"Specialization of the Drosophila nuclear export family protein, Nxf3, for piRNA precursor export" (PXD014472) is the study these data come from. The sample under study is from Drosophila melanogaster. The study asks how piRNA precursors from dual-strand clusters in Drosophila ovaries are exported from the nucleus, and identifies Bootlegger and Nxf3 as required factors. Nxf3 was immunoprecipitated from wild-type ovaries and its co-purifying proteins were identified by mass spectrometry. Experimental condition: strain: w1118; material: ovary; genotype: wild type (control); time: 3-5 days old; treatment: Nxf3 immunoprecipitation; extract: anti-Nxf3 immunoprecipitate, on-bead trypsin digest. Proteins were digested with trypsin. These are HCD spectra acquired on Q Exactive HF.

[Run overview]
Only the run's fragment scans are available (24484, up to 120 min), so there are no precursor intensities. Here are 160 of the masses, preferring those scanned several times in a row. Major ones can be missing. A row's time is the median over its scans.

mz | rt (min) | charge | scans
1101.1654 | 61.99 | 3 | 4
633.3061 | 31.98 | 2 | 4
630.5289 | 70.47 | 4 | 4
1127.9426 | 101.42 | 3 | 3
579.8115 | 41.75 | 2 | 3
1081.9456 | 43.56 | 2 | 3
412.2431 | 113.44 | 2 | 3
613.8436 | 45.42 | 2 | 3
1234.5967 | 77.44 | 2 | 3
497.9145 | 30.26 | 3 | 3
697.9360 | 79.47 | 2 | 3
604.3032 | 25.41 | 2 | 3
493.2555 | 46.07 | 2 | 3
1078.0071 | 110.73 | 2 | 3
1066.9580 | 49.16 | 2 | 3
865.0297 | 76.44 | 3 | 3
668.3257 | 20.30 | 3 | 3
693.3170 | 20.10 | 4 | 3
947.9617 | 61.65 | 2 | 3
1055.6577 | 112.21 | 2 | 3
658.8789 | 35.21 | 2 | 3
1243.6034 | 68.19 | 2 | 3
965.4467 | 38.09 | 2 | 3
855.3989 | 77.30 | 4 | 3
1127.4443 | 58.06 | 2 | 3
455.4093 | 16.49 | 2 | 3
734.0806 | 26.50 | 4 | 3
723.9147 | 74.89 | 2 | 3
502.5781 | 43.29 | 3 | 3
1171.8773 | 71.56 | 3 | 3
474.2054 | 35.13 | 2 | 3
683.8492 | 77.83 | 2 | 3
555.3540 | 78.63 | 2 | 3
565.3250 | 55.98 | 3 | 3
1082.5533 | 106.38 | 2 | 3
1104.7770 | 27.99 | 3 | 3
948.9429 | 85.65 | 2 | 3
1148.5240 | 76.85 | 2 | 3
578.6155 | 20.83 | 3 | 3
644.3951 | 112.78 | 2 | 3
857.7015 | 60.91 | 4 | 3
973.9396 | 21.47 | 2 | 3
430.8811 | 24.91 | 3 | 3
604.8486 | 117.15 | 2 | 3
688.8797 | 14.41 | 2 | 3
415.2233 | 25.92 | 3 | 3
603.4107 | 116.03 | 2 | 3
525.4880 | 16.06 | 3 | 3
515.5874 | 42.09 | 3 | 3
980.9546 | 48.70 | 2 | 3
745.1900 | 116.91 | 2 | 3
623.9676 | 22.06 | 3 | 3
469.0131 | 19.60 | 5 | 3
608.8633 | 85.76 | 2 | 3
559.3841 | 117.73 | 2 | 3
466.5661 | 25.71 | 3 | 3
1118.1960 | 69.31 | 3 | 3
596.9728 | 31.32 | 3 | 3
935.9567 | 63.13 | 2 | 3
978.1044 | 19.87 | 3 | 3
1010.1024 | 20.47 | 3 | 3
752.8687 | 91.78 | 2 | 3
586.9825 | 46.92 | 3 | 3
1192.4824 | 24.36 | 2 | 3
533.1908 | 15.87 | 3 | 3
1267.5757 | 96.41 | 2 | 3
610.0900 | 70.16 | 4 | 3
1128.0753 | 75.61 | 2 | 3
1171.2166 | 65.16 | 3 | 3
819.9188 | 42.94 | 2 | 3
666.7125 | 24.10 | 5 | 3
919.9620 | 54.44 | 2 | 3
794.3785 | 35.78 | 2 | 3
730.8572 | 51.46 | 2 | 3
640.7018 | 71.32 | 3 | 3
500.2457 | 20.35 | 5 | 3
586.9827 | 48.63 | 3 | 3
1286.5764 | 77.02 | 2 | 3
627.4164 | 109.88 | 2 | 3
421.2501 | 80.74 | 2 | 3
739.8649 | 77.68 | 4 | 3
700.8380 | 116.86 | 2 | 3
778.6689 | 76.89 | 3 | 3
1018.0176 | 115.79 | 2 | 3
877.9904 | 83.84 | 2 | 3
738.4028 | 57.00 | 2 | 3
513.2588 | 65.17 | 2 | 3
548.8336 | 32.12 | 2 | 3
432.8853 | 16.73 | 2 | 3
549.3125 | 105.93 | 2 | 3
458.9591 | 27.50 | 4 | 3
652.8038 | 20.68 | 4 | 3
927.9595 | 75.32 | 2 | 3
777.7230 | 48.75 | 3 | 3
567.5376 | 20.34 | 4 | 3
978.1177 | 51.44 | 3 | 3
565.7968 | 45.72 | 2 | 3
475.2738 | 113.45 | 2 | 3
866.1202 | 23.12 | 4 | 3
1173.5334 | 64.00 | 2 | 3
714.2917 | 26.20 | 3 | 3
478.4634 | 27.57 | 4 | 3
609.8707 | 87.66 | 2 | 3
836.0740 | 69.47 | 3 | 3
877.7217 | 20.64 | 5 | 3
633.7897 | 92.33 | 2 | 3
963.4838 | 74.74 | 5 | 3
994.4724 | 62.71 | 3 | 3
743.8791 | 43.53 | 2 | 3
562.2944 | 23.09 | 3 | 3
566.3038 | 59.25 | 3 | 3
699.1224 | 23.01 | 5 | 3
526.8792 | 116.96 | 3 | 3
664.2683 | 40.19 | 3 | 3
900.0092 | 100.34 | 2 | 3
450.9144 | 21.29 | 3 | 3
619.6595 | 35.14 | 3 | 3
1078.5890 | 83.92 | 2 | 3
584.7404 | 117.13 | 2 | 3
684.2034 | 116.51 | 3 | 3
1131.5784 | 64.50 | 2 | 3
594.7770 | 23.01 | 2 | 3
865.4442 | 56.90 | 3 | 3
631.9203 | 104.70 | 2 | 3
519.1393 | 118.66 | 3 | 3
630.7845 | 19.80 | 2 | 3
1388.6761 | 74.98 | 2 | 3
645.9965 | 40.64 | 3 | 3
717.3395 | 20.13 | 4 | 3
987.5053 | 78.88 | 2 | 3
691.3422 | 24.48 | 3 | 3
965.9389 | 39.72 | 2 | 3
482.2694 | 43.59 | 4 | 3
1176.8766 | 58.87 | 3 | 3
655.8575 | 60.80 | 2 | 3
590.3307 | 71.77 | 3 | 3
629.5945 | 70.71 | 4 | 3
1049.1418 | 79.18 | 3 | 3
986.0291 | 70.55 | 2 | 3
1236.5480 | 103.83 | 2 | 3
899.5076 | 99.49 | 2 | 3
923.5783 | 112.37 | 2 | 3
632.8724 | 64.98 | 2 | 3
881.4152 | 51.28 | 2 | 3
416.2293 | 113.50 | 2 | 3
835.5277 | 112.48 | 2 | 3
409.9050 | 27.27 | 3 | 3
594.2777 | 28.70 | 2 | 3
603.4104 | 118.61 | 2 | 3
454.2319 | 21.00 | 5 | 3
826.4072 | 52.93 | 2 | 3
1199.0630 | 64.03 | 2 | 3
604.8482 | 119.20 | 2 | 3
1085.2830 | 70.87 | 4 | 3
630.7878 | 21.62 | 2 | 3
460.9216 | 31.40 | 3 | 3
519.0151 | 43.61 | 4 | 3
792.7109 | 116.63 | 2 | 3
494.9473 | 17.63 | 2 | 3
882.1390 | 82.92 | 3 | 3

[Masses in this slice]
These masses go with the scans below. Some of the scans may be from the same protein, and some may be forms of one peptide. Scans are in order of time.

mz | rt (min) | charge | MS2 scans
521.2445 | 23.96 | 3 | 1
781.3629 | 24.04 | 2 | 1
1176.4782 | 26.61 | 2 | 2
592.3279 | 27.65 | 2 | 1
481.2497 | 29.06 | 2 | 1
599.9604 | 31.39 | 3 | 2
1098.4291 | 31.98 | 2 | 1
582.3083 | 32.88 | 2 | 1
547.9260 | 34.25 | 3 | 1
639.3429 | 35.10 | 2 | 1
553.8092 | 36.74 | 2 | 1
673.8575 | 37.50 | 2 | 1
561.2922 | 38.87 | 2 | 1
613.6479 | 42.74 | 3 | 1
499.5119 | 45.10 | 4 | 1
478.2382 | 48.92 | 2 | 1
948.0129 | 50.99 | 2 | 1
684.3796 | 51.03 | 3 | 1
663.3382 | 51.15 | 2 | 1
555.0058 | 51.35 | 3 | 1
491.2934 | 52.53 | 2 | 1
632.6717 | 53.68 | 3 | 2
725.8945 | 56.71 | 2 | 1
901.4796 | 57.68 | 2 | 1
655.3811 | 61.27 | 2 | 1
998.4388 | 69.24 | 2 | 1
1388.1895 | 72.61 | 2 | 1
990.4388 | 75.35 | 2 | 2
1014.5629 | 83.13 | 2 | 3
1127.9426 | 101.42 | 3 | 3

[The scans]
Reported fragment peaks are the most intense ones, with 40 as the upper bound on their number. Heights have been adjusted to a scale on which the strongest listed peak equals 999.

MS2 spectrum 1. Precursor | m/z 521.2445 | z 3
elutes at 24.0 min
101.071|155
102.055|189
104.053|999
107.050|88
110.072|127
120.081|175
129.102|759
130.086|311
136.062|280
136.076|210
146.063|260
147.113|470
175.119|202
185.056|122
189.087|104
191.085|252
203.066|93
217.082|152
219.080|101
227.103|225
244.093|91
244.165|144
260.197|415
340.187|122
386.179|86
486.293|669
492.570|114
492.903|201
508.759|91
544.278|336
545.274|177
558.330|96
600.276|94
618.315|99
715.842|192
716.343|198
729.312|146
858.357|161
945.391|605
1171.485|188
First choice: MSEEVDRNDPELK
Conf.: 0.90
Annotation: 102.055 is imm E; 104.053 is imm M; 129.102 is y(1)-H2O; 130.086 is y(1)-NH3; 147.113 is y(1); 191.085 is a(2); 219.080 is b(2); 260.197 is y(2); 340.187 is internal PEL; 386.179 is internal DRN; 486.293 is y(4); 715.842 is y(12)²⁺; 716.343 is y(12)²⁺ iso1

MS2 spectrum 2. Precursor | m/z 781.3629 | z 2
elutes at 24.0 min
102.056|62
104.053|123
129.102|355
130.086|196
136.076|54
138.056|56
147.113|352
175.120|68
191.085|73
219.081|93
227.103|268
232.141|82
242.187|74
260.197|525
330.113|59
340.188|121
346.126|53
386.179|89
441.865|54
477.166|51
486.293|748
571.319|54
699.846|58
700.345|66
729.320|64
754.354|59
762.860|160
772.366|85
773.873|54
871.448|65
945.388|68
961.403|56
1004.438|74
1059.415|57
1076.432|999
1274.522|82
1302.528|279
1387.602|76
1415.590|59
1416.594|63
The same neutral mass as scan 1, in a different charge state and at about the same time. The peaks in common include scan 1's b(2), y(1), y(2) and y(4).
First choice: MSEEVDRNDPELK
Conf.: 0.99
Annotation: 102.056 is imm E; 104.053 is imm M; 129.102 is y(1)-H2O; 130.086 is y(1)-NH3; 147.113 is y(1); 191.085 is a(2); 219.081 is b(2); 227.103 is internal PE; 242.187 is y(2)-H2O; 260.197 is y(2); 330.113 is b(3)-H2O; 340.188 is internal PEL; 346.126 is internal SEE; 386.179 is internal DRN; 477.166 is b(4); 486.293 is y(4); 961.403 is b(8); 1059.415 is b(9)-NH3; 1076.432 is b(9); 1302.528 is b(11)

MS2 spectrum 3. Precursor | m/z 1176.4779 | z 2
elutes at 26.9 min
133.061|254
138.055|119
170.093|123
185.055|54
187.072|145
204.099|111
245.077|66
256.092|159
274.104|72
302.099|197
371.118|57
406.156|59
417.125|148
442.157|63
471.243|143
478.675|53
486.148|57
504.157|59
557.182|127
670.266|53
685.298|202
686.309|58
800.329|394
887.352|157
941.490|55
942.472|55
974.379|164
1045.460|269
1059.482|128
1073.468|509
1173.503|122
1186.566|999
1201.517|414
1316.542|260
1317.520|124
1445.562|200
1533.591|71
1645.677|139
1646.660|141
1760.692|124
First choice: RAGGGGGGDDSSVQDESLDGEDSAN
Conf.: 0.99
Annotation: 133.061 is y(1); 187.072 is y(2)-NH3; 204.099 is y(2); 245.077 is internal DE; 274.104 is y(3)-NH3; 302.099 is internal DGE; 406.156 is y(4); 417.125 is internal DGED; 685.298 is b(9); 800.329 is b(10); 887.352 is b(11); 974.379 is b(12); 1045.460 is a(13); 1073.468 is b(13); 1201.517 is b(14); 1316.542 is b(15); 1445.562 is b(16); 1645.677 is b(18)

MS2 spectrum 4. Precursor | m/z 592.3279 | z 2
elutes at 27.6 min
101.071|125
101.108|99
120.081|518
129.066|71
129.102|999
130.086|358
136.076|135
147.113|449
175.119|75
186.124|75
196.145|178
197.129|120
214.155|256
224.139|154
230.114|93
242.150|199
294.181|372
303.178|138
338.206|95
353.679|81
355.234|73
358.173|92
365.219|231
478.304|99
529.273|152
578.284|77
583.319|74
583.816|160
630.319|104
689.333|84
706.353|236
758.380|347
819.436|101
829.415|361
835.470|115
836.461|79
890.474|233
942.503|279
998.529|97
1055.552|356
First choice: QLLAGATPEQR
Conf.: 0.99
Annotation: 101.071 is a(1); 175.119 is y(1); 214.155 is a(2); 224.139 is b(2)-H2O; 230.114 is internal GAT; 242.150 is b(2); 303.178 is y(2); 338.206 is b(3)-NH3; 355.234 is b(3); 529.273 is y(4); 583.319 is parent-H2O²⁺; 583.816 is parent-NH3²⁺; 630.319 is y(5); 758.380 is y(7); 829.415 is y(8); 942.503 is y(9)

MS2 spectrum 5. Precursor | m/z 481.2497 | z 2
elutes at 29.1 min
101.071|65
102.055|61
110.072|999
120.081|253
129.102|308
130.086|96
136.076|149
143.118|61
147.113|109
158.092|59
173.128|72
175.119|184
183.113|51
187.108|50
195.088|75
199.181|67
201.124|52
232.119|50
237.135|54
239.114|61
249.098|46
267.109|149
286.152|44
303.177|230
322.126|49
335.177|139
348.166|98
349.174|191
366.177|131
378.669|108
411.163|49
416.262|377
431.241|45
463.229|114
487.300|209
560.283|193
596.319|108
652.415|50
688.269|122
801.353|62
First choice: HEVPPHVF
Conf.: 0.95
Annotation: 102.055 is imm E; 110.072 is imm H; 120.081 is imm F; 232.119 is b(4)²⁺; 237.135 is internal HV; 239.114 is a(2); 249.098 is b(2)-H2O; 267.109 is b(2); 348.166 is b(3)-H2O; 349.174 is b(6)²⁺; 366.177 is b(3); 431.241 is internal VPPH; 463.229 is b(4); 560.283 is b(5); 596.319 is y(5)

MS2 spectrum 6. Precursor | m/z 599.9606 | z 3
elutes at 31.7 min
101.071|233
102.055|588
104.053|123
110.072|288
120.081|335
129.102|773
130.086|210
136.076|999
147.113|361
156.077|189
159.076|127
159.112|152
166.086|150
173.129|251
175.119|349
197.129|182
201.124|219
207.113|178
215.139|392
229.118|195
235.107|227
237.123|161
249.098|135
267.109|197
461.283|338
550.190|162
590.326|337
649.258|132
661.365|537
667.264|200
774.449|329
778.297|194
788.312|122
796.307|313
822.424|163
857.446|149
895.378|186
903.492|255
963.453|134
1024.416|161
First choice: EHGDEVEVELAETGKR
Conf.: 0.99
Annotation: 102.055 is a(1); 110.072 is imm H; 159.076 is internal TG; 175.119 is y(1); 201.124 is internal EV-CO; 229.118 is internal EV; 249.098 is b(2)-H2O; 267.109 is b(2); 461.283 is y(4); 550.190 is b(5)-H2O; 590.326 is y(5); 649.258 is b(6)-H2O; 661.365 is y(6); 667.264 is b(6); 774.449 is y(7); 778.297 is b(7)-H2O; 796.307 is b(7); 895.378 is b(8); 903.492 is y(8); 1024.416 is b(9)

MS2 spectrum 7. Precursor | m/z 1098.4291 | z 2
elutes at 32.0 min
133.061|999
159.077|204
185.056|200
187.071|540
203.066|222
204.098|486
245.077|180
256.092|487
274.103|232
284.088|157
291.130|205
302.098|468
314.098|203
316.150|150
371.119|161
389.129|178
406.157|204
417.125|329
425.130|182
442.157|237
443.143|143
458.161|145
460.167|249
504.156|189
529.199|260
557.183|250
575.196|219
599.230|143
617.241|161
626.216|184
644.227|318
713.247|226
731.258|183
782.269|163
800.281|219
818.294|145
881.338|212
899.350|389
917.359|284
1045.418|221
Compared with scan 3, this peptide measures about 156.10 Da lighter. Recurring here: that scan's y(1), y(2) and y(4). Moved by the same mass: scan 3's b(9) to 529.199 (b(8) here), b(10) to 644.227 (b(9) here), b(11) to 731.258 (b(10) here), b(12) to 818.294 (b(11) here), b(13) to 917.359 (b(12) here).
First choice: AGGGGGGDDSSVQDESLDGEDSAN
Conf.: 0.90
Annotation: 133.061 is y(1); 159.077 is internal SA; 185.056 is internal DS-H2O; 187.071 is y(2)-NH3; 203.066 is internal DS; 204.098 is y(2); 245.077 is internal DE; 274.103 is y(3)-NH3; 284.088 is internal DGE-H2O; 291.130 is y(3); 302.098 is internal DGE; 316.150 is internal SLD; 389.129 is y(4)-NH3; 406.157 is y(4); 417.125 is internal DGED; 460.167 is internal QDES; 529.199 is b(8); 575.196 is y(6)-NH3; 626.216 is b(9)-H2O; 644.227 is b(9); 713.247 is b(10)-H2O; 731.258 is b(10); 800.281 is b(11)-H2O; 818.294 is b(11); 899.350 is b(12)-H2O; 917.359 is b(12); 1045.418 is b(13)

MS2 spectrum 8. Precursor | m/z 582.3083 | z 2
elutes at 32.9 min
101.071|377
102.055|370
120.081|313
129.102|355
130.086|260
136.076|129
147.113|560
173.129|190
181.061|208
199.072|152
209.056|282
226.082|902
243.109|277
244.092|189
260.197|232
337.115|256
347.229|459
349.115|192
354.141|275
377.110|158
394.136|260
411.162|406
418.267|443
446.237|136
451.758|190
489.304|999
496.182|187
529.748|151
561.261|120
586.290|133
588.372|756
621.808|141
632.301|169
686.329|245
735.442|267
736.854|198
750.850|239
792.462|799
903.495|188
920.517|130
First choice: ENQGFVAASIK
Conf.: 0.99
Annotation: 101.071 is imm Q; 102.055 is a(1); 120.081 is imm F; 129.102 is y(1)-H2O; 130.086 is y(1)-NH3; 147.113 is y(1); 226.082 is b(2)-H2O; 243.109 is internal NQ; 244.092 is b(2); 260.197 is y(2); 347.229 is y(3); 354.141 is b(3)-H2O; 411.162 is b(4)-H2O; 418.267 is y(4); 451.758 is y(9)-H2O²⁺; 489.304 is y(5); 588.372 is y(6); 735.442 is y(7); 792.462 is y(8); 903.495 is y(9)-NH3; 920.517 is y(9)

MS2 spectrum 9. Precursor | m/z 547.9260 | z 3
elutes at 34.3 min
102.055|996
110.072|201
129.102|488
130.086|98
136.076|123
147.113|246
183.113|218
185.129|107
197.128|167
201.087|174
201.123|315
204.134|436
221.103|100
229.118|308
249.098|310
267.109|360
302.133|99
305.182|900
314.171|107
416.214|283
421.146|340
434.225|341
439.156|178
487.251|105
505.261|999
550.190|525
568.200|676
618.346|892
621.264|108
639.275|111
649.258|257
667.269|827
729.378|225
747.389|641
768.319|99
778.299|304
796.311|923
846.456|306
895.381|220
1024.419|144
Against scan 6, the neutral mass is about 156.10 Da lighter. Recurring here: scan 6's b(2), b(6), b(7), b(8) and b(9). Shifted by that mass: scan 6's y(4) to 305.182 (y(3) here), y(5) to 434.225 (y(4) here), y(6) to 505.261 (y(5) here), y(7) to 618.346 (y(6) here), y(8) to 747.389 (y(7) here).
First choice: EHGDEVEVELAETGK
Conf.: 0.99
Annotation: 102.055 is a(1); 110.072 is imm H; 129.102 is y(1)-H2O; 130.086 is y(1)-NH3; 147.113 is y(1); 185.129 is internal LA; 201.087 is internal AE; 201.123 is internal EV-CO; 204.134 is y(2); 229.118 is internal EV; 249.098 is b(2)-H2O; 267.109 is b(2); 302.133 is internal AET; 305.182 is y(3); 314.171 is internal ELA; 416.214 is y(4)-H2O; 421.146 is b(4)-H2O; 434.225 is y(4); 439.156 is b(4); 487.251 is y(5)-H2O; 505.261 is y(5); 550.190 is b(5)-H2O; 568.200 is b(5); 618.346 is y(6); 639.275 is a(6); 649.258 is b(6)-H2O; 667.269 is b(6); 729.378 is y(7)-H2O; 747.389 is y(7); 768.319 is a(7); 778.299 is b(7)-H2O; 796.311 is b(7); 846.456 is y(8); 895.381 is b(8); 1024.419 is b(9)

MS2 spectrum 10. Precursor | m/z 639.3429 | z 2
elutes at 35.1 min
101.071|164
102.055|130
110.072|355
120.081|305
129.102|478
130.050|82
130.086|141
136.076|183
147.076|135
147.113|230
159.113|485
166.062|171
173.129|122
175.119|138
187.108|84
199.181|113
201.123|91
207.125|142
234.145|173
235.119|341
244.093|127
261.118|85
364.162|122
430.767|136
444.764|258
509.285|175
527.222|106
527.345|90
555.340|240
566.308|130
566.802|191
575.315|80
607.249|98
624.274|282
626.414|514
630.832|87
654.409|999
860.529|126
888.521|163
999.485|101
First choice: RLVWVPHENQ
Conf.: 0.99
Annotation: 101.071 is imm Q; 102.055 is imm E; 110.072 is imm H; 130.050 is y(1)-NH3; 147.076 is y(1); 207.125 is internal PH-CO; 235.119 is internal PH; 244.093 is y(2)-NH3; 261.118 is y(2); 364.162 is internal PHE; 444.764 is b(7)²⁺; 509.285 is b(8)²⁺; 527.222 is y(4); 527.345 is a(4); 555.340 is b(4); 566.308 is b(9)²⁺; 607.249 is y(5)-NH3; 624.274 is y(5); 626.414 is a(5); 630.832 is parent-NH3²⁺; 654.409 is b(5); 860.529 is a(7); 888.521 is b(7)

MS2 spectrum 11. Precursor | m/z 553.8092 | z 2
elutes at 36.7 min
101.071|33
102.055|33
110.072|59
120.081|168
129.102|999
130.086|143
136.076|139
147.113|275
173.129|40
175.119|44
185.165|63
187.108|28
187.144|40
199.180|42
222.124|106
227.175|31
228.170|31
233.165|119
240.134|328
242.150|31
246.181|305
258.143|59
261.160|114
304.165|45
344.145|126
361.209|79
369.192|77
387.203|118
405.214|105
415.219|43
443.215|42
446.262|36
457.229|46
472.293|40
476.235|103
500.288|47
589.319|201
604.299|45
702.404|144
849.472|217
First choice: EKFILDDVK
Conf.: 0.99
Annotation: 102.055 is a(1); 120.081 is imm F; 129.102 is y(1)-H2O; 130.086 is y(1)-NH3; 147.113 is y(1); 199.180 is internal IL-CO; 227.175 is internal IL; 228.170 is y(2)-H2O; 233.165 is internal FI-CO; 240.134 is b(2)-H2O; 246.181 is y(2); 258.143 is b(2); 261.160 is internal FI; 344.145 is internal LDD; 361.209 is y(3); 387.203 is b(3)-H2O; 405.214 is b(3); 443.215 is internal LDDV; 457.229 is internal ILDD; 476.235 is y(4); 500.288 is b(4)-H2O; 589.319 is y(5); 702.404 is y(6); 849.472 is y(7)

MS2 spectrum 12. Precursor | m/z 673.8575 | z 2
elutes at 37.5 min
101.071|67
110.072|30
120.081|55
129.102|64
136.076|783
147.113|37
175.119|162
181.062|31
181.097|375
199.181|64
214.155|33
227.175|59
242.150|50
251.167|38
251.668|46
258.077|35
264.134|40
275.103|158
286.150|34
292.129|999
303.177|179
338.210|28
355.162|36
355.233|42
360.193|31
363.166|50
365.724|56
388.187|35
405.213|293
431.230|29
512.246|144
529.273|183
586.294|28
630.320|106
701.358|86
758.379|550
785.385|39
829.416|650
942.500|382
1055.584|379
Against scan 4, the neutral mass is about 163.06 Da heavier. Shared peaks include scan 4's y(1), y(2), y(4), y(5), y(7), y(8) and y(9). Shifted by that mass: scan 4's b(2) to 405.213 (b(3) here).
First choice: YQLLAGATPEQR
Conf.: 0.99
Annotation: 101.071 is imm Q; 136.076 is imm Y; 175.119 is y(1); 199.181 is internal LL-CO; 214.155 is internal QL-CO; 227.175 is internal LL; 242.150 is internal QL; 264.134 is a(2); 275.103 is b(2)-NH3; 286.150 is y(2)-NH3; 292.129 is b(2); 303.177 is y(2); 355.162 is internal PEQ; 355.233 is internal QLL; 388.187 is b(3)-NH3; 405.213 is b(3); 512.246 is y(4)-NH3; 529.273 is y(4); 630.320 is y(5); 701.358 is y(6); 758.379 is y(7); 829.416 is y(8); 942.500 is y(9); 1055.584 is y(10)

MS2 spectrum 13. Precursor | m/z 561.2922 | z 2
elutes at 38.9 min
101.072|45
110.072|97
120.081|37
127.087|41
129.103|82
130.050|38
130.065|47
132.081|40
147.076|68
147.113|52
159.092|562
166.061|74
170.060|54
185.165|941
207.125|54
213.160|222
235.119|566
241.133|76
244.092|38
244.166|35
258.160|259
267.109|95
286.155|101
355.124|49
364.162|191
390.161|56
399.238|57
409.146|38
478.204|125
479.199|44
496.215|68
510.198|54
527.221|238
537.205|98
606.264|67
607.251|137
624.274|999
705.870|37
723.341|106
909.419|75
Against scan 10, this peptide measures about 156.10 Da lighter. Recurring here: scan 10's y(1), y(4) and y(5). Moved by the same mass: scan 10's b(4) to 399.238 (b(3) here).
First choice: LVWVPHENQ
Conf.: 0.99
Annotation: 101.072 is imm Q; 110.072 is imm H; 130.050 is y(1)-NH3; 147.076 is y(1); 159.092 is imm W; 185.165 is a(2); 207.125 is internal PH-CO; 213.160 is b(2); 235.119 is internal PH; 244.092 is y(2)-NH3; 258.160 is internal VW-CO; 267.109 is internal HE; 286.155 is internal VW; 364.162 is internal PHE; 390.161 is y(3); 399.238 is b(3); 478.204 is internal PHEN; 510.198 is y(4)-NH3; 527.221 is y(4); 606.264 is y(5)-H2O; 607.251 is y(5)-NH3; 624.274 is y(5); 723.341 is y(6); 909.419 is y(7)

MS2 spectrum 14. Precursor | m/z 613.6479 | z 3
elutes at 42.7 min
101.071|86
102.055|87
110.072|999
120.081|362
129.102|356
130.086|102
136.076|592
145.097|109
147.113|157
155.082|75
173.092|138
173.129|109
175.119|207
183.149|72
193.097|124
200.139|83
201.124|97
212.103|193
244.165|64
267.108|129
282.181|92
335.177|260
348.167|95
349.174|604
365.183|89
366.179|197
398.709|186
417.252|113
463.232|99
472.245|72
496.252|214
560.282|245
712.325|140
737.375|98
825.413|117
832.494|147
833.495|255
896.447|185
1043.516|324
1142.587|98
Relative to scan 5, this peptide measures about 877.44 Da heavier. Recurring here: scan 5's b(2), b(3), b(4), b(5) and b(6)²⁺.
First choice: HEVPPHVFAITDSAYR
Conf.: 0.99
Annotation: 102.055 is imm E; 110.072 is imm H; 120.081 is imm F; 136.076 is imm Y; 175.119 is y(1); 267.108 is b(2); 348.167 is b(3)-H2O; 349.174 is b(6)²⁺; 366.179 is b(3); 398.709 is b(7)²⁺; 463.232 is b(4); 472.245 is b(8)²⁺; 496.252 is y(4); 560.282 is b(5); 712.325 is y(6); 737.375 is y(13)²⁺; 825.413 is y(7); 896.447 is y(8); 1043.516 is y(9); 1142.587 is y(10)

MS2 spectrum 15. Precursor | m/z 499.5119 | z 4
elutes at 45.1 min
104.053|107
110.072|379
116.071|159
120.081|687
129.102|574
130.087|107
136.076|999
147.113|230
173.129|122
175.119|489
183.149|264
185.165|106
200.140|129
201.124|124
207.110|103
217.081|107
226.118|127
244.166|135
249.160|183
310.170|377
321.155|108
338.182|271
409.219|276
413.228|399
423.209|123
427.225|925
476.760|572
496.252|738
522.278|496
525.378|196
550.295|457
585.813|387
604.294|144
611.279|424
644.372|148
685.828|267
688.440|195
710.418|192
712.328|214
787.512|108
Relative to scan 14, this peptide measures about 156.10 Da heavier. The peaks in common include scan 14's y(1), y(4) and y(6). Moved by the same mass, divided by the ion's charge: that scan's b(2) to 423.209 (b(3) here), b(3) to 522.278 (b(4) here), b(6)²⁺ to 427.225 (b(7)²⁺ here), b(7)²⁺ to 476.760 (b(8)²⁺ here), b(8)²⁺ to 550.295 (b(9)²⁺ here).
First choice: RHEVPPHVFAITDSAYR
Conf.: 0.99
Annotation: 110.072 is imm H; 120.081 is imm F; 136.076 is imm Y; 175.119 is y(1); 217.081 is internal TD; 310.170 is b(5)²⁺; 321.155 is y(2)-NH3; 338.182 is y(2); 409.219 is y(3); 423.209 is b(3); 427.225 is b(7)²⁺; 476.760 is b(8)²⁺; 496.252 is y(4); 522.278 is b(4); 550.295 is b(9)²⁺; 585.813 is b(10)²⁺; 611.279 is y(5); 712.328 is y(6)
Probable second peptide in the scan: KAVIIYVPIPQQK (3+, m/z 499.65): 147.113 is y(1); 200.140 is b(2); 525.378 is b(5); 688.440 is b(6); 710.418 is y(6); 787.512 is b(7)

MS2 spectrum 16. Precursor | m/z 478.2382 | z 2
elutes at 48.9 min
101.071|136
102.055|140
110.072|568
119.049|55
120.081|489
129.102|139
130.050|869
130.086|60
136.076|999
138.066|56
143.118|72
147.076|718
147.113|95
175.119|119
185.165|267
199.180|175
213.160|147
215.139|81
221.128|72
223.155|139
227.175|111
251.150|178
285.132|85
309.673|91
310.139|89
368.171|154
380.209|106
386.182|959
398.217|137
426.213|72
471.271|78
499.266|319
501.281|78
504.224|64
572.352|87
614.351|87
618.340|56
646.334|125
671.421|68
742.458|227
First choice: TFHIFYQ
Conf.: 0.90
Annotation: 101.071 is imm Q; 110.072 is imm H; 120.081 is imm F; 130.050 is y(1)-NH3; 136.076 is imm Y; 147.076 is y(1); 221.128 is a(2); 223.155 is internal HI-CO; 251.150 is internal HI; 310.139 is y(2); 368.171 is b(3)-H2O; 386.182 is b(3); 398.217 is internal FHI; 471.271 is a(4); 499.266 is b(4); 618.340 is a(5); 646.334 is b(5)

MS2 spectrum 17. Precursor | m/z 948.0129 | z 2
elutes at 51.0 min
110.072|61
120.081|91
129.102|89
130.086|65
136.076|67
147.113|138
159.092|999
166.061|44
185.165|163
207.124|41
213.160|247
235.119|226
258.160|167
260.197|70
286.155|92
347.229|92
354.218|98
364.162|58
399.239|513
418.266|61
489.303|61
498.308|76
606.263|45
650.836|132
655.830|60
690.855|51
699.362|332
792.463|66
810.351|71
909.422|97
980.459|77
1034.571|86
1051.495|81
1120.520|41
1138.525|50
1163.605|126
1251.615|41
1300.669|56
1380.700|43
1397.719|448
Compared with scan 8, the neutral mass is about 731.41 Da heavier. Recurring here: that scan's y(1), y(2), y(3), y(4), y(5) and y(8).
First choice: LVWVPHENQGFVAASIK
Conf.: 0.99
Annotation: 110.072 is imm H; 120.081 is imm F; 129.102 is y(1)-H2O; 130.086 is y(1)-NH3; 147.113 is y(1); 159.092 is imm W; 185.165 is a(2); 207.124 is internal PH-CO; 213.160 is b(2); 235.119 is internal PH; 258.160 is internal VW-CO; 260.197 is y(2); 286.155 is internal VW; 347.229 is y(3); 364.162 is internal PHE; 399.239 is b(3); 418.266 is y(4); 489.303 is y(5); 498.308 is b(4); 606.263 is internal PHENQ; 650.836 is y(12)²⁺; 690.855 is y(13)-NH3²⁺; 699.362 is y(13)²⁺; 792.463 is y(8); 1034.571 is y(10); 1163.605 is y(11); 1300.669 is y(12); 1380.700 is y(13)-NH3; 1397.719 is y(13)

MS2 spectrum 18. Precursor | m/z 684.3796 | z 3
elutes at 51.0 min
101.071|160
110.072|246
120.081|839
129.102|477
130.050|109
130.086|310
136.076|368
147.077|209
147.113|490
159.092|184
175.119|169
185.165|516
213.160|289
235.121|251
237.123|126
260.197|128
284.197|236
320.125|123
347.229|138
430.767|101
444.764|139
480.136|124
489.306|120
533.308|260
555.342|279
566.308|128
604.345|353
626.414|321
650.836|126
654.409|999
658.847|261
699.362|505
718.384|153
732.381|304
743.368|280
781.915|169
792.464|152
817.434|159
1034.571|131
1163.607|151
Relative to scan 17, the neutral mass is about 156.11 Da heavier. Recurring here: that scan's y(2), y(3), y(5), y(8), y(10), y(11), y(12)²⁺ and y(13)²⁺. Shifted by that mass: scan 17's b(3) to 555.342 (b(4) here), b(4) to 654.409 (b(5) here).
First choice: RLVWVPHENQGFVAASIK
Conf.: 0.99
Annotation: 101.071 is imm Q; 110.072 is imm H; 120.081 is imm F; 129.102 is y(1)-H2O; 130.086 is y(1)-NH3; 147.113 is y(1); 159.092 is imm W; 185.165 is internal LV-CO; 213.160 is internal LV; 235.121 is internal PH; 260.197 is y(2); 347.229 is y(3); 444.764 is b(7)²⁺; 489.306 is y(5); 555.342 is b(4); 566.308 is b(9)²⁺; 626.414 is a(5); 650.836 is y(12)²⁺; 654.409 is b(5); 658.847 is b(11)²⁺; 699.362 is y(13)²⁺; 732.381 is b(12)²⁺; 781.915 is b(13)²⁺; 792.464 is y(8); 817.434 is b(14)²⁺; 1034.571 is y(10); 1163.607 is y(11)

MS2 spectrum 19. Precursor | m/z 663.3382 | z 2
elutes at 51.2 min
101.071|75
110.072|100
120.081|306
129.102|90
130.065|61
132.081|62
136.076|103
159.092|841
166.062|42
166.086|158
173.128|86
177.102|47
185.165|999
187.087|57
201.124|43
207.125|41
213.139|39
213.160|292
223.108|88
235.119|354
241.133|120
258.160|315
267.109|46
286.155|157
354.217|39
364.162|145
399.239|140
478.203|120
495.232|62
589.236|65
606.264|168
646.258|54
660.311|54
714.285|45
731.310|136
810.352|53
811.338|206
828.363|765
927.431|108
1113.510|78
Against scan 13, the neutral mass is about 204.09 Da heavier. Recurring here: that scan's b(2) and b(3). Moved by the same mass: that scan's y(4) to 731.310 (y(6) here), y(5) to 828.363 (y(7) here), y(6) to 927.431 (y(8) here), y(7) to 1113.510 (y(9) here).
First choice: LVWVPHENQGF
Conf.: 0.99
Annotation: 101.071 is imm Q; 110.072 is imm H; 120.081 is imm F; 159.092 is imm W; 166.086 is y(1); 185.165 is a(2); 207.125 is internal PH-CO; 213.160 is b(2); 223.108 is y(2); 235.119 is internal PH; 258.160 is internal VW-CO; 267.109 is internal HE; 286.155 is internal VW; 364.162 is internal PHE; 399.239 is b(3); 478.203 is internal PHEN; 606.264 is internal PHENQ; 714.285 is y(6)-NH3; 731.310 is y(6); 810.352 is y(7)-H2O; 811.338 is y(7)-NH3; 828.363 is y(7); 927.431 is y(8); 1113.510 is y(9)

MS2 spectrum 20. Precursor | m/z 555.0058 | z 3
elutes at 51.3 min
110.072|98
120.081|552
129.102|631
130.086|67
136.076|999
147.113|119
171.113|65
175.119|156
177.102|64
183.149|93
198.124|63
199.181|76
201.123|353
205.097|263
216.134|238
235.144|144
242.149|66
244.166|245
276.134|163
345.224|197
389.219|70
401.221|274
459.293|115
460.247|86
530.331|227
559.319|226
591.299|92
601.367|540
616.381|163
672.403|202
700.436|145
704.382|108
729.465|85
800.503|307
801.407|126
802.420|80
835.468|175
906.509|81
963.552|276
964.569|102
First choice: KVIQFLAYVAASKPK
Conf.: 0.99
Annotation: 120.081 is imm F; 129.102 is y(1)-H2O; 130.086 is y(1)-NH3; 136.076 is imm Y; 147.113 is y(1); 171.113 is internal VA; 198.124 is internal SK-H2O; 216.134 is internal SK; 242.149 is internal IQ; 244.166 is y(2); 276.134 is internal QF; 389.219 is internal IQF; 459.293 is y(4); 530.331 is y(5); 601.367 is y(6); 616.381 is b(5); 700.436 is y(7); 729.465 is b(6); 800.503 is b(7)

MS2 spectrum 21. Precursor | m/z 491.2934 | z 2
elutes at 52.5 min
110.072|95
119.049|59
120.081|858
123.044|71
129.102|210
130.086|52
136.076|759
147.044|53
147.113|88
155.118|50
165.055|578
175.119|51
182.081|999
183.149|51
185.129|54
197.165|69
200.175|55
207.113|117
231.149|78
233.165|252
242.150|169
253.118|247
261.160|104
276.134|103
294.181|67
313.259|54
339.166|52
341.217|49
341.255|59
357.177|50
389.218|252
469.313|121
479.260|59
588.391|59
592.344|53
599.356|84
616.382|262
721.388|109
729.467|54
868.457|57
First choice: KVIQFLAY
Conf.: 0.99
Annotation: 120.081 is imm F; 136.076 is imm Y; 182.081 is y(1); 185.129 is internal LA; 200.175 is a(2); 233.165 is internal FL-CO; 242.150 is internal IQ; 253.118 is y(2); 261.160 is internal FL; 276.134 is internal QF; 313.259 is a(3); 341.217 is internal VIQ; 341.255 is b(3); 389.218 is internal IQF; 469.313 is b(4); 588.391 is a(5); 599.356 is b(5)-NH3; 616.382 is b(5); 729.467 is b(6)

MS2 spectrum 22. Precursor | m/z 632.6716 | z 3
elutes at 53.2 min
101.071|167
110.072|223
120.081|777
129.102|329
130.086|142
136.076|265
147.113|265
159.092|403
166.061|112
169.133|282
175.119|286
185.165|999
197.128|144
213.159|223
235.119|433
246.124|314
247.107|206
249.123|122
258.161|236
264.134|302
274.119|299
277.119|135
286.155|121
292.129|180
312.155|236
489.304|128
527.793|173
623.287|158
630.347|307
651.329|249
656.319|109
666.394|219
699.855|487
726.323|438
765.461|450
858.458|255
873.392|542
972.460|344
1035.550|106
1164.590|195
Against scan 17, the neutral mass is about 0.98 Da heavier. Shared peaks include scan 17's b(2), y(1) and y(5). Shifted by that mass, divided by the ion's charge: scan 17's y(10) to 1035.550, y(11) to 1164.590, y(12)²⁺ to 651.329, y(13)²⁺ to 699.855.
First choice: LVWVPHEN[Deamidated]QGFVAASIK
Conf.: 0.75
Also possible: LVWVPHENQ[Deamidated]GFVAASIK (confidence 0.10)
The peaks do not settle the modification site.
Annotation (best match): 101.071 is imm Q; 110.072 is imm H; 120.081 is imm F; 129.102 is y(1)-H2O; 130.086 is y(1)-NH3; 147.113 is y(1); 159.092 is imm W; 185.165 is a(2); 213.159 is b(2); 489.304 is y(5); 651.329 is y(12)²⁺; 699.855 is y(13)²⁺; 1035.550 is y(10); 1164.590 is y(11)

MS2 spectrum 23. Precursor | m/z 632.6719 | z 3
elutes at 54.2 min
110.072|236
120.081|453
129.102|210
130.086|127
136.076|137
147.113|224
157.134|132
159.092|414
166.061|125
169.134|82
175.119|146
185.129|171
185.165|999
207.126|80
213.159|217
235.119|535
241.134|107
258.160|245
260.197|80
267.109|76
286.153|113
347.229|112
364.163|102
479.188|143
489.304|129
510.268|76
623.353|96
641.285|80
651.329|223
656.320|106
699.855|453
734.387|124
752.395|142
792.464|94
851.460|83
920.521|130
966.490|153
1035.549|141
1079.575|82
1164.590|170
Against scan 17, the neutral mass is about 0.98 Da heavier. Recurring here: that scan's b(2), y(1), y(2), y(3), y(5) and y(8). Shifted by that mass, divided by the ion's charge: that scan's y(10) to 1035.549, y(11) to 1164.590, y(12)²⁺ to 651.329, y(13)²⁺ to 699.855.
First choice: LVWVPHEN[Deamidated]QGFVAASIK
Conf.: 0.95
Annotation: 110.072 is imm H; 120.081 is imm F; 129.102 is y(1)-H2O; 130.086 is y(1)-NH3; 147.113 is y(1); 159.092 is imm W; 185.165 is a(2); 207.126 is internal PH-CO; 213.159 is b(2); 235.119 is internal PH; 258.160 is internal VW-CO; 260.197 is y(2); 267.109 is internal HE; 286.153 is internal VW; 347.229 is y(3); 364.163 is internal PHE; 479.188 is internal PHEN[Deamidated]; 489.304 is y(5); 651.329 is y(12)²⁺; 699.855 is y(13)²⁺; 792.464 is y(8); 920.521 is y(9); 1035.549 is y(10); 1164.590 is y(11)

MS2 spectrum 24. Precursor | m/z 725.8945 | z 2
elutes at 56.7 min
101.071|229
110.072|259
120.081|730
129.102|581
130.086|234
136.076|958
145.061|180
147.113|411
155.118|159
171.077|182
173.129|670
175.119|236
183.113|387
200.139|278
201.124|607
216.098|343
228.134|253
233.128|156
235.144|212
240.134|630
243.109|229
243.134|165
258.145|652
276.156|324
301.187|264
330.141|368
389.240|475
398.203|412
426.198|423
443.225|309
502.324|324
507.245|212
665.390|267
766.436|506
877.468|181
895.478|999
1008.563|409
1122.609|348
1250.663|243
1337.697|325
First choice: ISGANIETYLLEK
Conf.: 0.99
Annotation: 129.102 is y(1)-H2O; 130.086 is y(1)-NH3; 136.076 is imm Y; 145.061 is internal SG; 147.113 is y(1); 173.129 is a(2); 183.113 is b(2)-H2O; 200.139 is internal NI-CO; 201.124 is b(2); 216.098 is internal SGA; 228.134 is internal NI; 240.134 is b(3)-H2O; 243.109 is internal GAN; 243.134 is internal IE; 258.145 is b(3); 276.156 is y(2); 330.141 is internal SGAN; 389.240 is y(3); 426.198 is b(5)-NH3; 443.225 is b(5); 502.324 is y(4); 507.245 is internal IETY; 665.390 is y(5); 766.436 is y(6); 877.468 is y(7)-H2O; 895.478 is y(7); 1008.563 is y(8); 1122.609 is y(9); 1250.663 is y(11); 1337.697 is y(12)

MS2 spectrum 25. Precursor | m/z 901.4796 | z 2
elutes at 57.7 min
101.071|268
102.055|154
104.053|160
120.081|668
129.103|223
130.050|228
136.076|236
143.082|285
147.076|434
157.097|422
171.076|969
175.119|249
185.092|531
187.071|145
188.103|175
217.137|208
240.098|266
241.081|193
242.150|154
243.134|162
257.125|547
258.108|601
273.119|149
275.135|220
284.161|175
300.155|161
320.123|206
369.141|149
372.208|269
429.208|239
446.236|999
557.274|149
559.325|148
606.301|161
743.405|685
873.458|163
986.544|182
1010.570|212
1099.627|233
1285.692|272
First choice: GSGAVPHPAVLIGELEQQ
Conf.: 0.90
Annotation: 101.071 is imm Q; 102.055 is imm E; 130.050 is y(1)-NH3; 147.076 is y(1); 257.125 is y(2)-H2O; 258.108 is y(2)-NH3; 273.119 is b(4); 275.135 is y(2); 300.155 is internal IGE; 606.301 is b(7); 873.458 is b(10); 986.544 is b(11); 1099.627 is b(12); 1285.692 is b(14)

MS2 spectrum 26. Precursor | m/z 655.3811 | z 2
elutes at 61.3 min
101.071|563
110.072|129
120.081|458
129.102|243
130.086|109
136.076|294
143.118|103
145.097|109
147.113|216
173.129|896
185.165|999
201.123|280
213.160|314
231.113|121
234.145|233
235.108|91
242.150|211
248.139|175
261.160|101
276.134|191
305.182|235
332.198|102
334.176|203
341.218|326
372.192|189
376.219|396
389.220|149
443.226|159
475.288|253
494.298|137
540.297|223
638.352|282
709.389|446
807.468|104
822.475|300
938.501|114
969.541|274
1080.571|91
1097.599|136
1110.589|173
First choice: VIQFLAYVAASK
Conf.: 0.99
Annotation: 101.071 is imm Q; 120.081 is imm F; 129.102 is y(1)-H2O; 130.086 is y(1)-NH3; 136.076 is imm Y; 147.113 is y(1); 185.165 is a(2); 213.160 is b(2); 234.145 is y(2); 235.108 is internal AY; 242.150 is internal IQ; 248.139 is internal QF-CO; 261.160 is internal FL; 276.134 is internal QF; 305.182 is y(3); 332.198 is internal FLA; 334.176 is internal AYV; 341.218 is b(3); 376.219 is y(4); 389.220 is internal IQF; 475.288 is y(5); 540.297 is y(10)-H2O²⁺; 638.352 is y(6); 709.389 is y(7); 822.475 is y(8); 969.541 is y(9); 1080.571 is y(10)-NH3; 1097.599 is y(10)

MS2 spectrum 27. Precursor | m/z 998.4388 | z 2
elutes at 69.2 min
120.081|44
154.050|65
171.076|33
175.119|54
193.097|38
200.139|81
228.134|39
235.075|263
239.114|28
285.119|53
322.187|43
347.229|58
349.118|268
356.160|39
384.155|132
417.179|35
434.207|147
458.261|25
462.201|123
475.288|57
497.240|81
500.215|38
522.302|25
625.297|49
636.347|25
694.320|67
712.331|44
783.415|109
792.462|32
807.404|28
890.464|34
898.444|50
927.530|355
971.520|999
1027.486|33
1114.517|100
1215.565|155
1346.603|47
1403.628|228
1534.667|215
First choice: SM[Oxidation]NIMGMTSEDFNSIFR
Conf.: 0.99
Annotation: 120.081 is imm F; 171.076 is b(2)-CH4SO; 175.119 is y(1); 200.139 is internal NI-CO; 228.134 is internal NI; 235.075 is b(2); 285.119 is b(3)-CH4SO; 322.187 is y(2); 349.118 is b(3); 434.207 is a(4); 462.201 is b(4); 522.302 is y(4); 636.347 is y(5); 783.415 is y(6); 898.444 is y(7); 1027.486 is y(8); 1114.517 is y(9); 1215.565 is y(10); 1346.603 is y(11); 1403.628 is y(12); 1534.667 is y(13)

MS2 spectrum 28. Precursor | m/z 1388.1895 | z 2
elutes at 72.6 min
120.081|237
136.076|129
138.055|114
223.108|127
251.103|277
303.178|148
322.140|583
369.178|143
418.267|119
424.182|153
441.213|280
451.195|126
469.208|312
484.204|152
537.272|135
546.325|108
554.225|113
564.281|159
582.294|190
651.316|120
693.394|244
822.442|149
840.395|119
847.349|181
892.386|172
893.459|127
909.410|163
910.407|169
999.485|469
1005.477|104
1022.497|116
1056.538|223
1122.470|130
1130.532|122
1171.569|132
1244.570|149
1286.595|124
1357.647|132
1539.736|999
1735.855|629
First choice: SYAFLSNGSLPVPGVDDYAEFQATVK
Conf.: 0.99
Annotation: 120.081 is imm F; 136.076 is imm Y; 223.108 is a(2); 251.103 is b(2); 322.140 is b(3); 369.178 is internal PGVD; 418.267 is y(4); 441.213 is a(4); 451.195 is b(4)-H2O; 469.208 is b(4); 484.204 is internal PGVDD; 546.325 is y(5); 564.281 is b(5)-H2O; 582.294 is b(5); 651.316 is b(6)-H2O; 693.394 is y(6); 822.442 is y(7); 840.395 is b(8); 909.410 is b(9)-H2O; 910.407 is b(9)-H2O iso1; 1022.497 is b(10)-H2O; 1056.538 is y(9); 1171.569 is y(10); 1286.595 is y(11); 1539.736 is y(14); 1735.855 is y(16)

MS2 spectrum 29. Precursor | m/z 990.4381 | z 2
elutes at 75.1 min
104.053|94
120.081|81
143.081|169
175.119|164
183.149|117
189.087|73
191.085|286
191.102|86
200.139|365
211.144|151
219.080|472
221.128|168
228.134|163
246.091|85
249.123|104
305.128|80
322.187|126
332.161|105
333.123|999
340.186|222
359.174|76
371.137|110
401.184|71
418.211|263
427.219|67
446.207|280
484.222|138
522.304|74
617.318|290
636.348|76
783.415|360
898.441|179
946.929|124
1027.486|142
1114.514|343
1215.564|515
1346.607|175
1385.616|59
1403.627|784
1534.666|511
Against scan 27, the neutral mass is about 16.00 Da lighter. Recurring here: that scan's y(6), y(7), y(8), y(9), y(10), y(11), y(12) and y(13). Shifted by that mass: scan 27's b(2) to 219.080, b(3) to 333.123, b(4) to 446.207.
First choice: SMNIMGMTSEDFNSIFR
Conf.: 0.99
Annotation: 104.053 is imm M; 120.081 is imm F; 175.119 is y(1); 189.087 is internal TS; 191.085 is a(2); 200.139 is internal NI-CO; 219.080 is b(2); 228.134 is internal NI; 246.091 is internal MN; 305.128 is a(3); 322.187 is y(2); 333.123 is b(3); 359.174 is internal MNI; 418.211 is a(4); 446.207 is b(4); 522.304 is y(4); 636.348 is y(5); 783.415 is y(6); 898.441 is y(7); 946.929 is y(16)²⁺; 1027.486 is y(8); 1114.514 is y(9); 1215.564 is y(10); 1346.607 is y(11); 1385.616 is y(12)-H2O; 1403.627 is y(12); 1534.666 is y(13)

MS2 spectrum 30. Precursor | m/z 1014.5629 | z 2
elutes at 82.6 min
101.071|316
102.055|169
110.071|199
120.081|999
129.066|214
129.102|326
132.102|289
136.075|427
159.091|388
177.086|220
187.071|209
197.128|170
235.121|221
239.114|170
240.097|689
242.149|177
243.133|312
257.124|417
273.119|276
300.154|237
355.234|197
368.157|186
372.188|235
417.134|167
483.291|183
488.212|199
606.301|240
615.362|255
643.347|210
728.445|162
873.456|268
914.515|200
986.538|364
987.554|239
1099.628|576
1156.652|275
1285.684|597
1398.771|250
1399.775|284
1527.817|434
Relative to scan 25, this peptide measures about 226.17 Da heavier. The peaks in common include that scan's b(4), b(7), b(10), b(11), b(12) and b(14).
First choice: GSGAVPHPAVLIGELEQQLL
Conf.: 0.99
Annotation: 101.071 is imm Q; 102.055 is imm E; 110.071 is imm H; 132.102 is y(1); 273.119 is b(4); 300.154 is internal IGE; 355.234 is y(3)-H2O; 372.188 is b(5); 483.291 is y(4)-H2O; 606.301 is b(7); 615.362 is internal PHPAVL; 643.347 is b(14)²⁺; 873.456 is b(10); 986.538 is b(11); 1099.628 is b(12); 1156.652 is b(13); 1285.684 is b(14); 1398.771 is b(15); 1399.775 is b(15) iso1; 1527.817 is b(16)

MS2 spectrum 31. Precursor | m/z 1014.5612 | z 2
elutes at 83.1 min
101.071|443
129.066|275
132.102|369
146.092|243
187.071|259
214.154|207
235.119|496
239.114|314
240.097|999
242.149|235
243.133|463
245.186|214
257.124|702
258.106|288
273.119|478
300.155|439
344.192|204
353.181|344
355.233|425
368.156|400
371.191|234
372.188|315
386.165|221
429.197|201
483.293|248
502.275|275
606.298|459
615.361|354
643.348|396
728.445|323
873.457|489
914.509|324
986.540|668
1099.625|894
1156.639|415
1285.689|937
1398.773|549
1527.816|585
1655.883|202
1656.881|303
The same precursor as scan 30. The peaks in common include scan 30's b(11), b(12), b(13), b(14), b(14)²⁺, b(15), b(16) and y(1).
First choice: GSGAVPHPAVLIGELEQQLL
Conf.: 0.99
Annotation: 101.071 is imm Q; 129.066 is internal GA; 132.102 is y(1); 187.071 is internal GE; 214.154 is internal QL-CO; 235.119 is internal PH; 240.097 is internal EQ-H2O; 242.149 is internal QL; 243.133 is internal EL; 245.186 is y(2); 257.124 is internal QQ; 258.106 is internal EQ; 273.119 is b(4); 300.155 is internal IGE; 344.192 is a(5); 353.181 is internal LEQ-H2O; 355.233 is y(3)-H2O; 368.156 is internal EQQ-H2O; 371.191 is internal LEQ; 372.188 is b(5); 386.165 is internal EQQ; 429.197 is internal GELE; 483.293 is y(4)-H2O; 502.275 is internal PHPAV; 606.298 is b(7); 615.361 is internal PHPAVL; 643.348 is b(14)²⁺; 873.457 is b(10); 986.540 is b(11); 1099.625 is b(12); 1156.639 is b(13); 1285.689 is b(14); 1398.773 is b(15); 1527.816 is b(16); 1655.883 is b(17); 1656.881 is b(17) iso1

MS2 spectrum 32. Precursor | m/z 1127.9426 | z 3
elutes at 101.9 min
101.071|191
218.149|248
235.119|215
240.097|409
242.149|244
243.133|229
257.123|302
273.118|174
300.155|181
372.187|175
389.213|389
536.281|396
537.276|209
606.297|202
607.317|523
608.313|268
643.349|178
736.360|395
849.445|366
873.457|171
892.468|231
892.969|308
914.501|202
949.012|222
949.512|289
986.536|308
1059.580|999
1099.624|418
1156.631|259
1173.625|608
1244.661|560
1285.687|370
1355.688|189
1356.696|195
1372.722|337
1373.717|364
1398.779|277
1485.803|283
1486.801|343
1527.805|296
Relative to scan 30, this peptide measures about 1353.69 Da heavier. The peaks in common include that scan's b(7), b(10), b(11), b(12), b(14), b(14)²⁺, b(15) and b(16). Shifted by that mass: that scan's y(1) to 1485.803 (y(14) here).
First choice: GSGAVPHPAVLIGELEQQLLQANPILEAFGNAK
Conf.: 0.99
Annotation: 101.071 is imm Q; 218.149 is y(2); 235.119 is internal PH; 242.149 is internal QL; 243.133 is internal EL; 257.123 is internal QQ; 273.118 is b(4); 300.155 is internal IGE; 372.187 is b(5); 389.213 is y(4); 536.281 is y(5); 606.297 is b(7); 607.317 is y(6); 643.349 is b(14)²⁺; 736.360 is y(7); 849.445 is y(8); 873.457 is b(10); 892.468 is b(18)²⁺; 892.969 is b(18)²⁺ iso1; 949.012 is b(19)²⁺; 949.512 is b(19)²⁺ iso1; 986.536 is b(11); 1059.580 is y(10); 1099.624 is b(12); 1173.625 is y(11); 1244.661 is y(12); 1285.687 is b(14); 1355.688 is y(13)-NH3; 1356.696 is y(13)-NH3 iso1; 1372.722 is y(13); 1373.717 is y(13) iso1; 1398.779 is b(15); 1485.803 is y(14); 1486.801 is y(14) iso1; 1527.805 is b(16)

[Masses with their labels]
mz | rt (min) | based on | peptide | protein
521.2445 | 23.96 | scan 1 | MSEEVDRNDPELK | zip
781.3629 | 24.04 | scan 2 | MSEEVDRNDPELK | zip
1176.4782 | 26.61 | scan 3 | RAGGGGGGDDSSVQDESLDGEDSAN | a variant or close relative of zip
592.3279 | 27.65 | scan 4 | QLLAGATPEQR | zip
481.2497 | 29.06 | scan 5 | HEVPPHVF | zip
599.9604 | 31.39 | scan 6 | EHGDEVEVELAETGKR | zip
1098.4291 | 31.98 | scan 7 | AGGGGGGDDSSVQDESLDGEDSAN | a variant or close relative of zip
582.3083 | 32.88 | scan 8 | ENQGFVAASIK | zip
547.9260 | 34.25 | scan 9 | EHGDEVEVELAETGK | zip
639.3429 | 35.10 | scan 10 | RLVWVPHENQ | a variant or close relative of zip
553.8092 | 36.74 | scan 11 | EKFILDDVK | zip
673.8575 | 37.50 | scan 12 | YQLLAGATPEQR | zip
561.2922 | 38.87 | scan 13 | LVWVPHENQ | zip
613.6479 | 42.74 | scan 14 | HEVPPHVFAITDSAYR | zip
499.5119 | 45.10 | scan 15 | RHEVPPHVFAITDSAYR | zip
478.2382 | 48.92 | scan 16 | TFHIFYQ | zip
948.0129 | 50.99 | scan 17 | LVWVPHENQGFVAASIK | zip
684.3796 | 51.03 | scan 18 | RLVWVPHENQGFVAASIK | a variant or close relative of zip
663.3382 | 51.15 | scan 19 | LVWVPHENQGF | zip
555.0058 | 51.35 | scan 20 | KVIQFLAYVAASKPK | zip
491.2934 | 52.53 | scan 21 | KVIQFLAY | zip
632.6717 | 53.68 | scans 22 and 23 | LVWVPHEN[Deamidated]QGFVAASIK | zip
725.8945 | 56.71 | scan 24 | ISGANIETYLLEK | zip
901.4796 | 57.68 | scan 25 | GSGAVPHPAVLIGELEQQ | a variant or close relative of zip
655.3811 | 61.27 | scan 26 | VIQFLAYVAASK | zip
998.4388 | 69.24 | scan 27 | SM[Oxidation]NIMGMTSEDFNSIFR | zip
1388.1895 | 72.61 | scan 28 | SYAFLSNGSLPVPGVDDYAEFQATVK | zip
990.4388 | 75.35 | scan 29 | SMNIMGMTSEDFNSIFR | zip
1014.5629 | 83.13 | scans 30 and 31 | GSGAVPHPAVLIGELEQQLL | a variant or close relative of zip
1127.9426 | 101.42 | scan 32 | GSGAVPHPAVLIGELEQQLLQANPILEAFGNAK | a variant or close relative of zip

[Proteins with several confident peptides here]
- Scans 1, 2, 3, 4, 5, 6, 7, 8, 9, 10, 11, 12, 13, 14, 15, 16, 17, 18, 19, 20, 21, 22, 23, 24, 25, 26, 27, 28, 29, 30, 31 and 32: 27 peptides of Myosin heavy chain, non-muscle (zip, Q99323) or of its close relatives.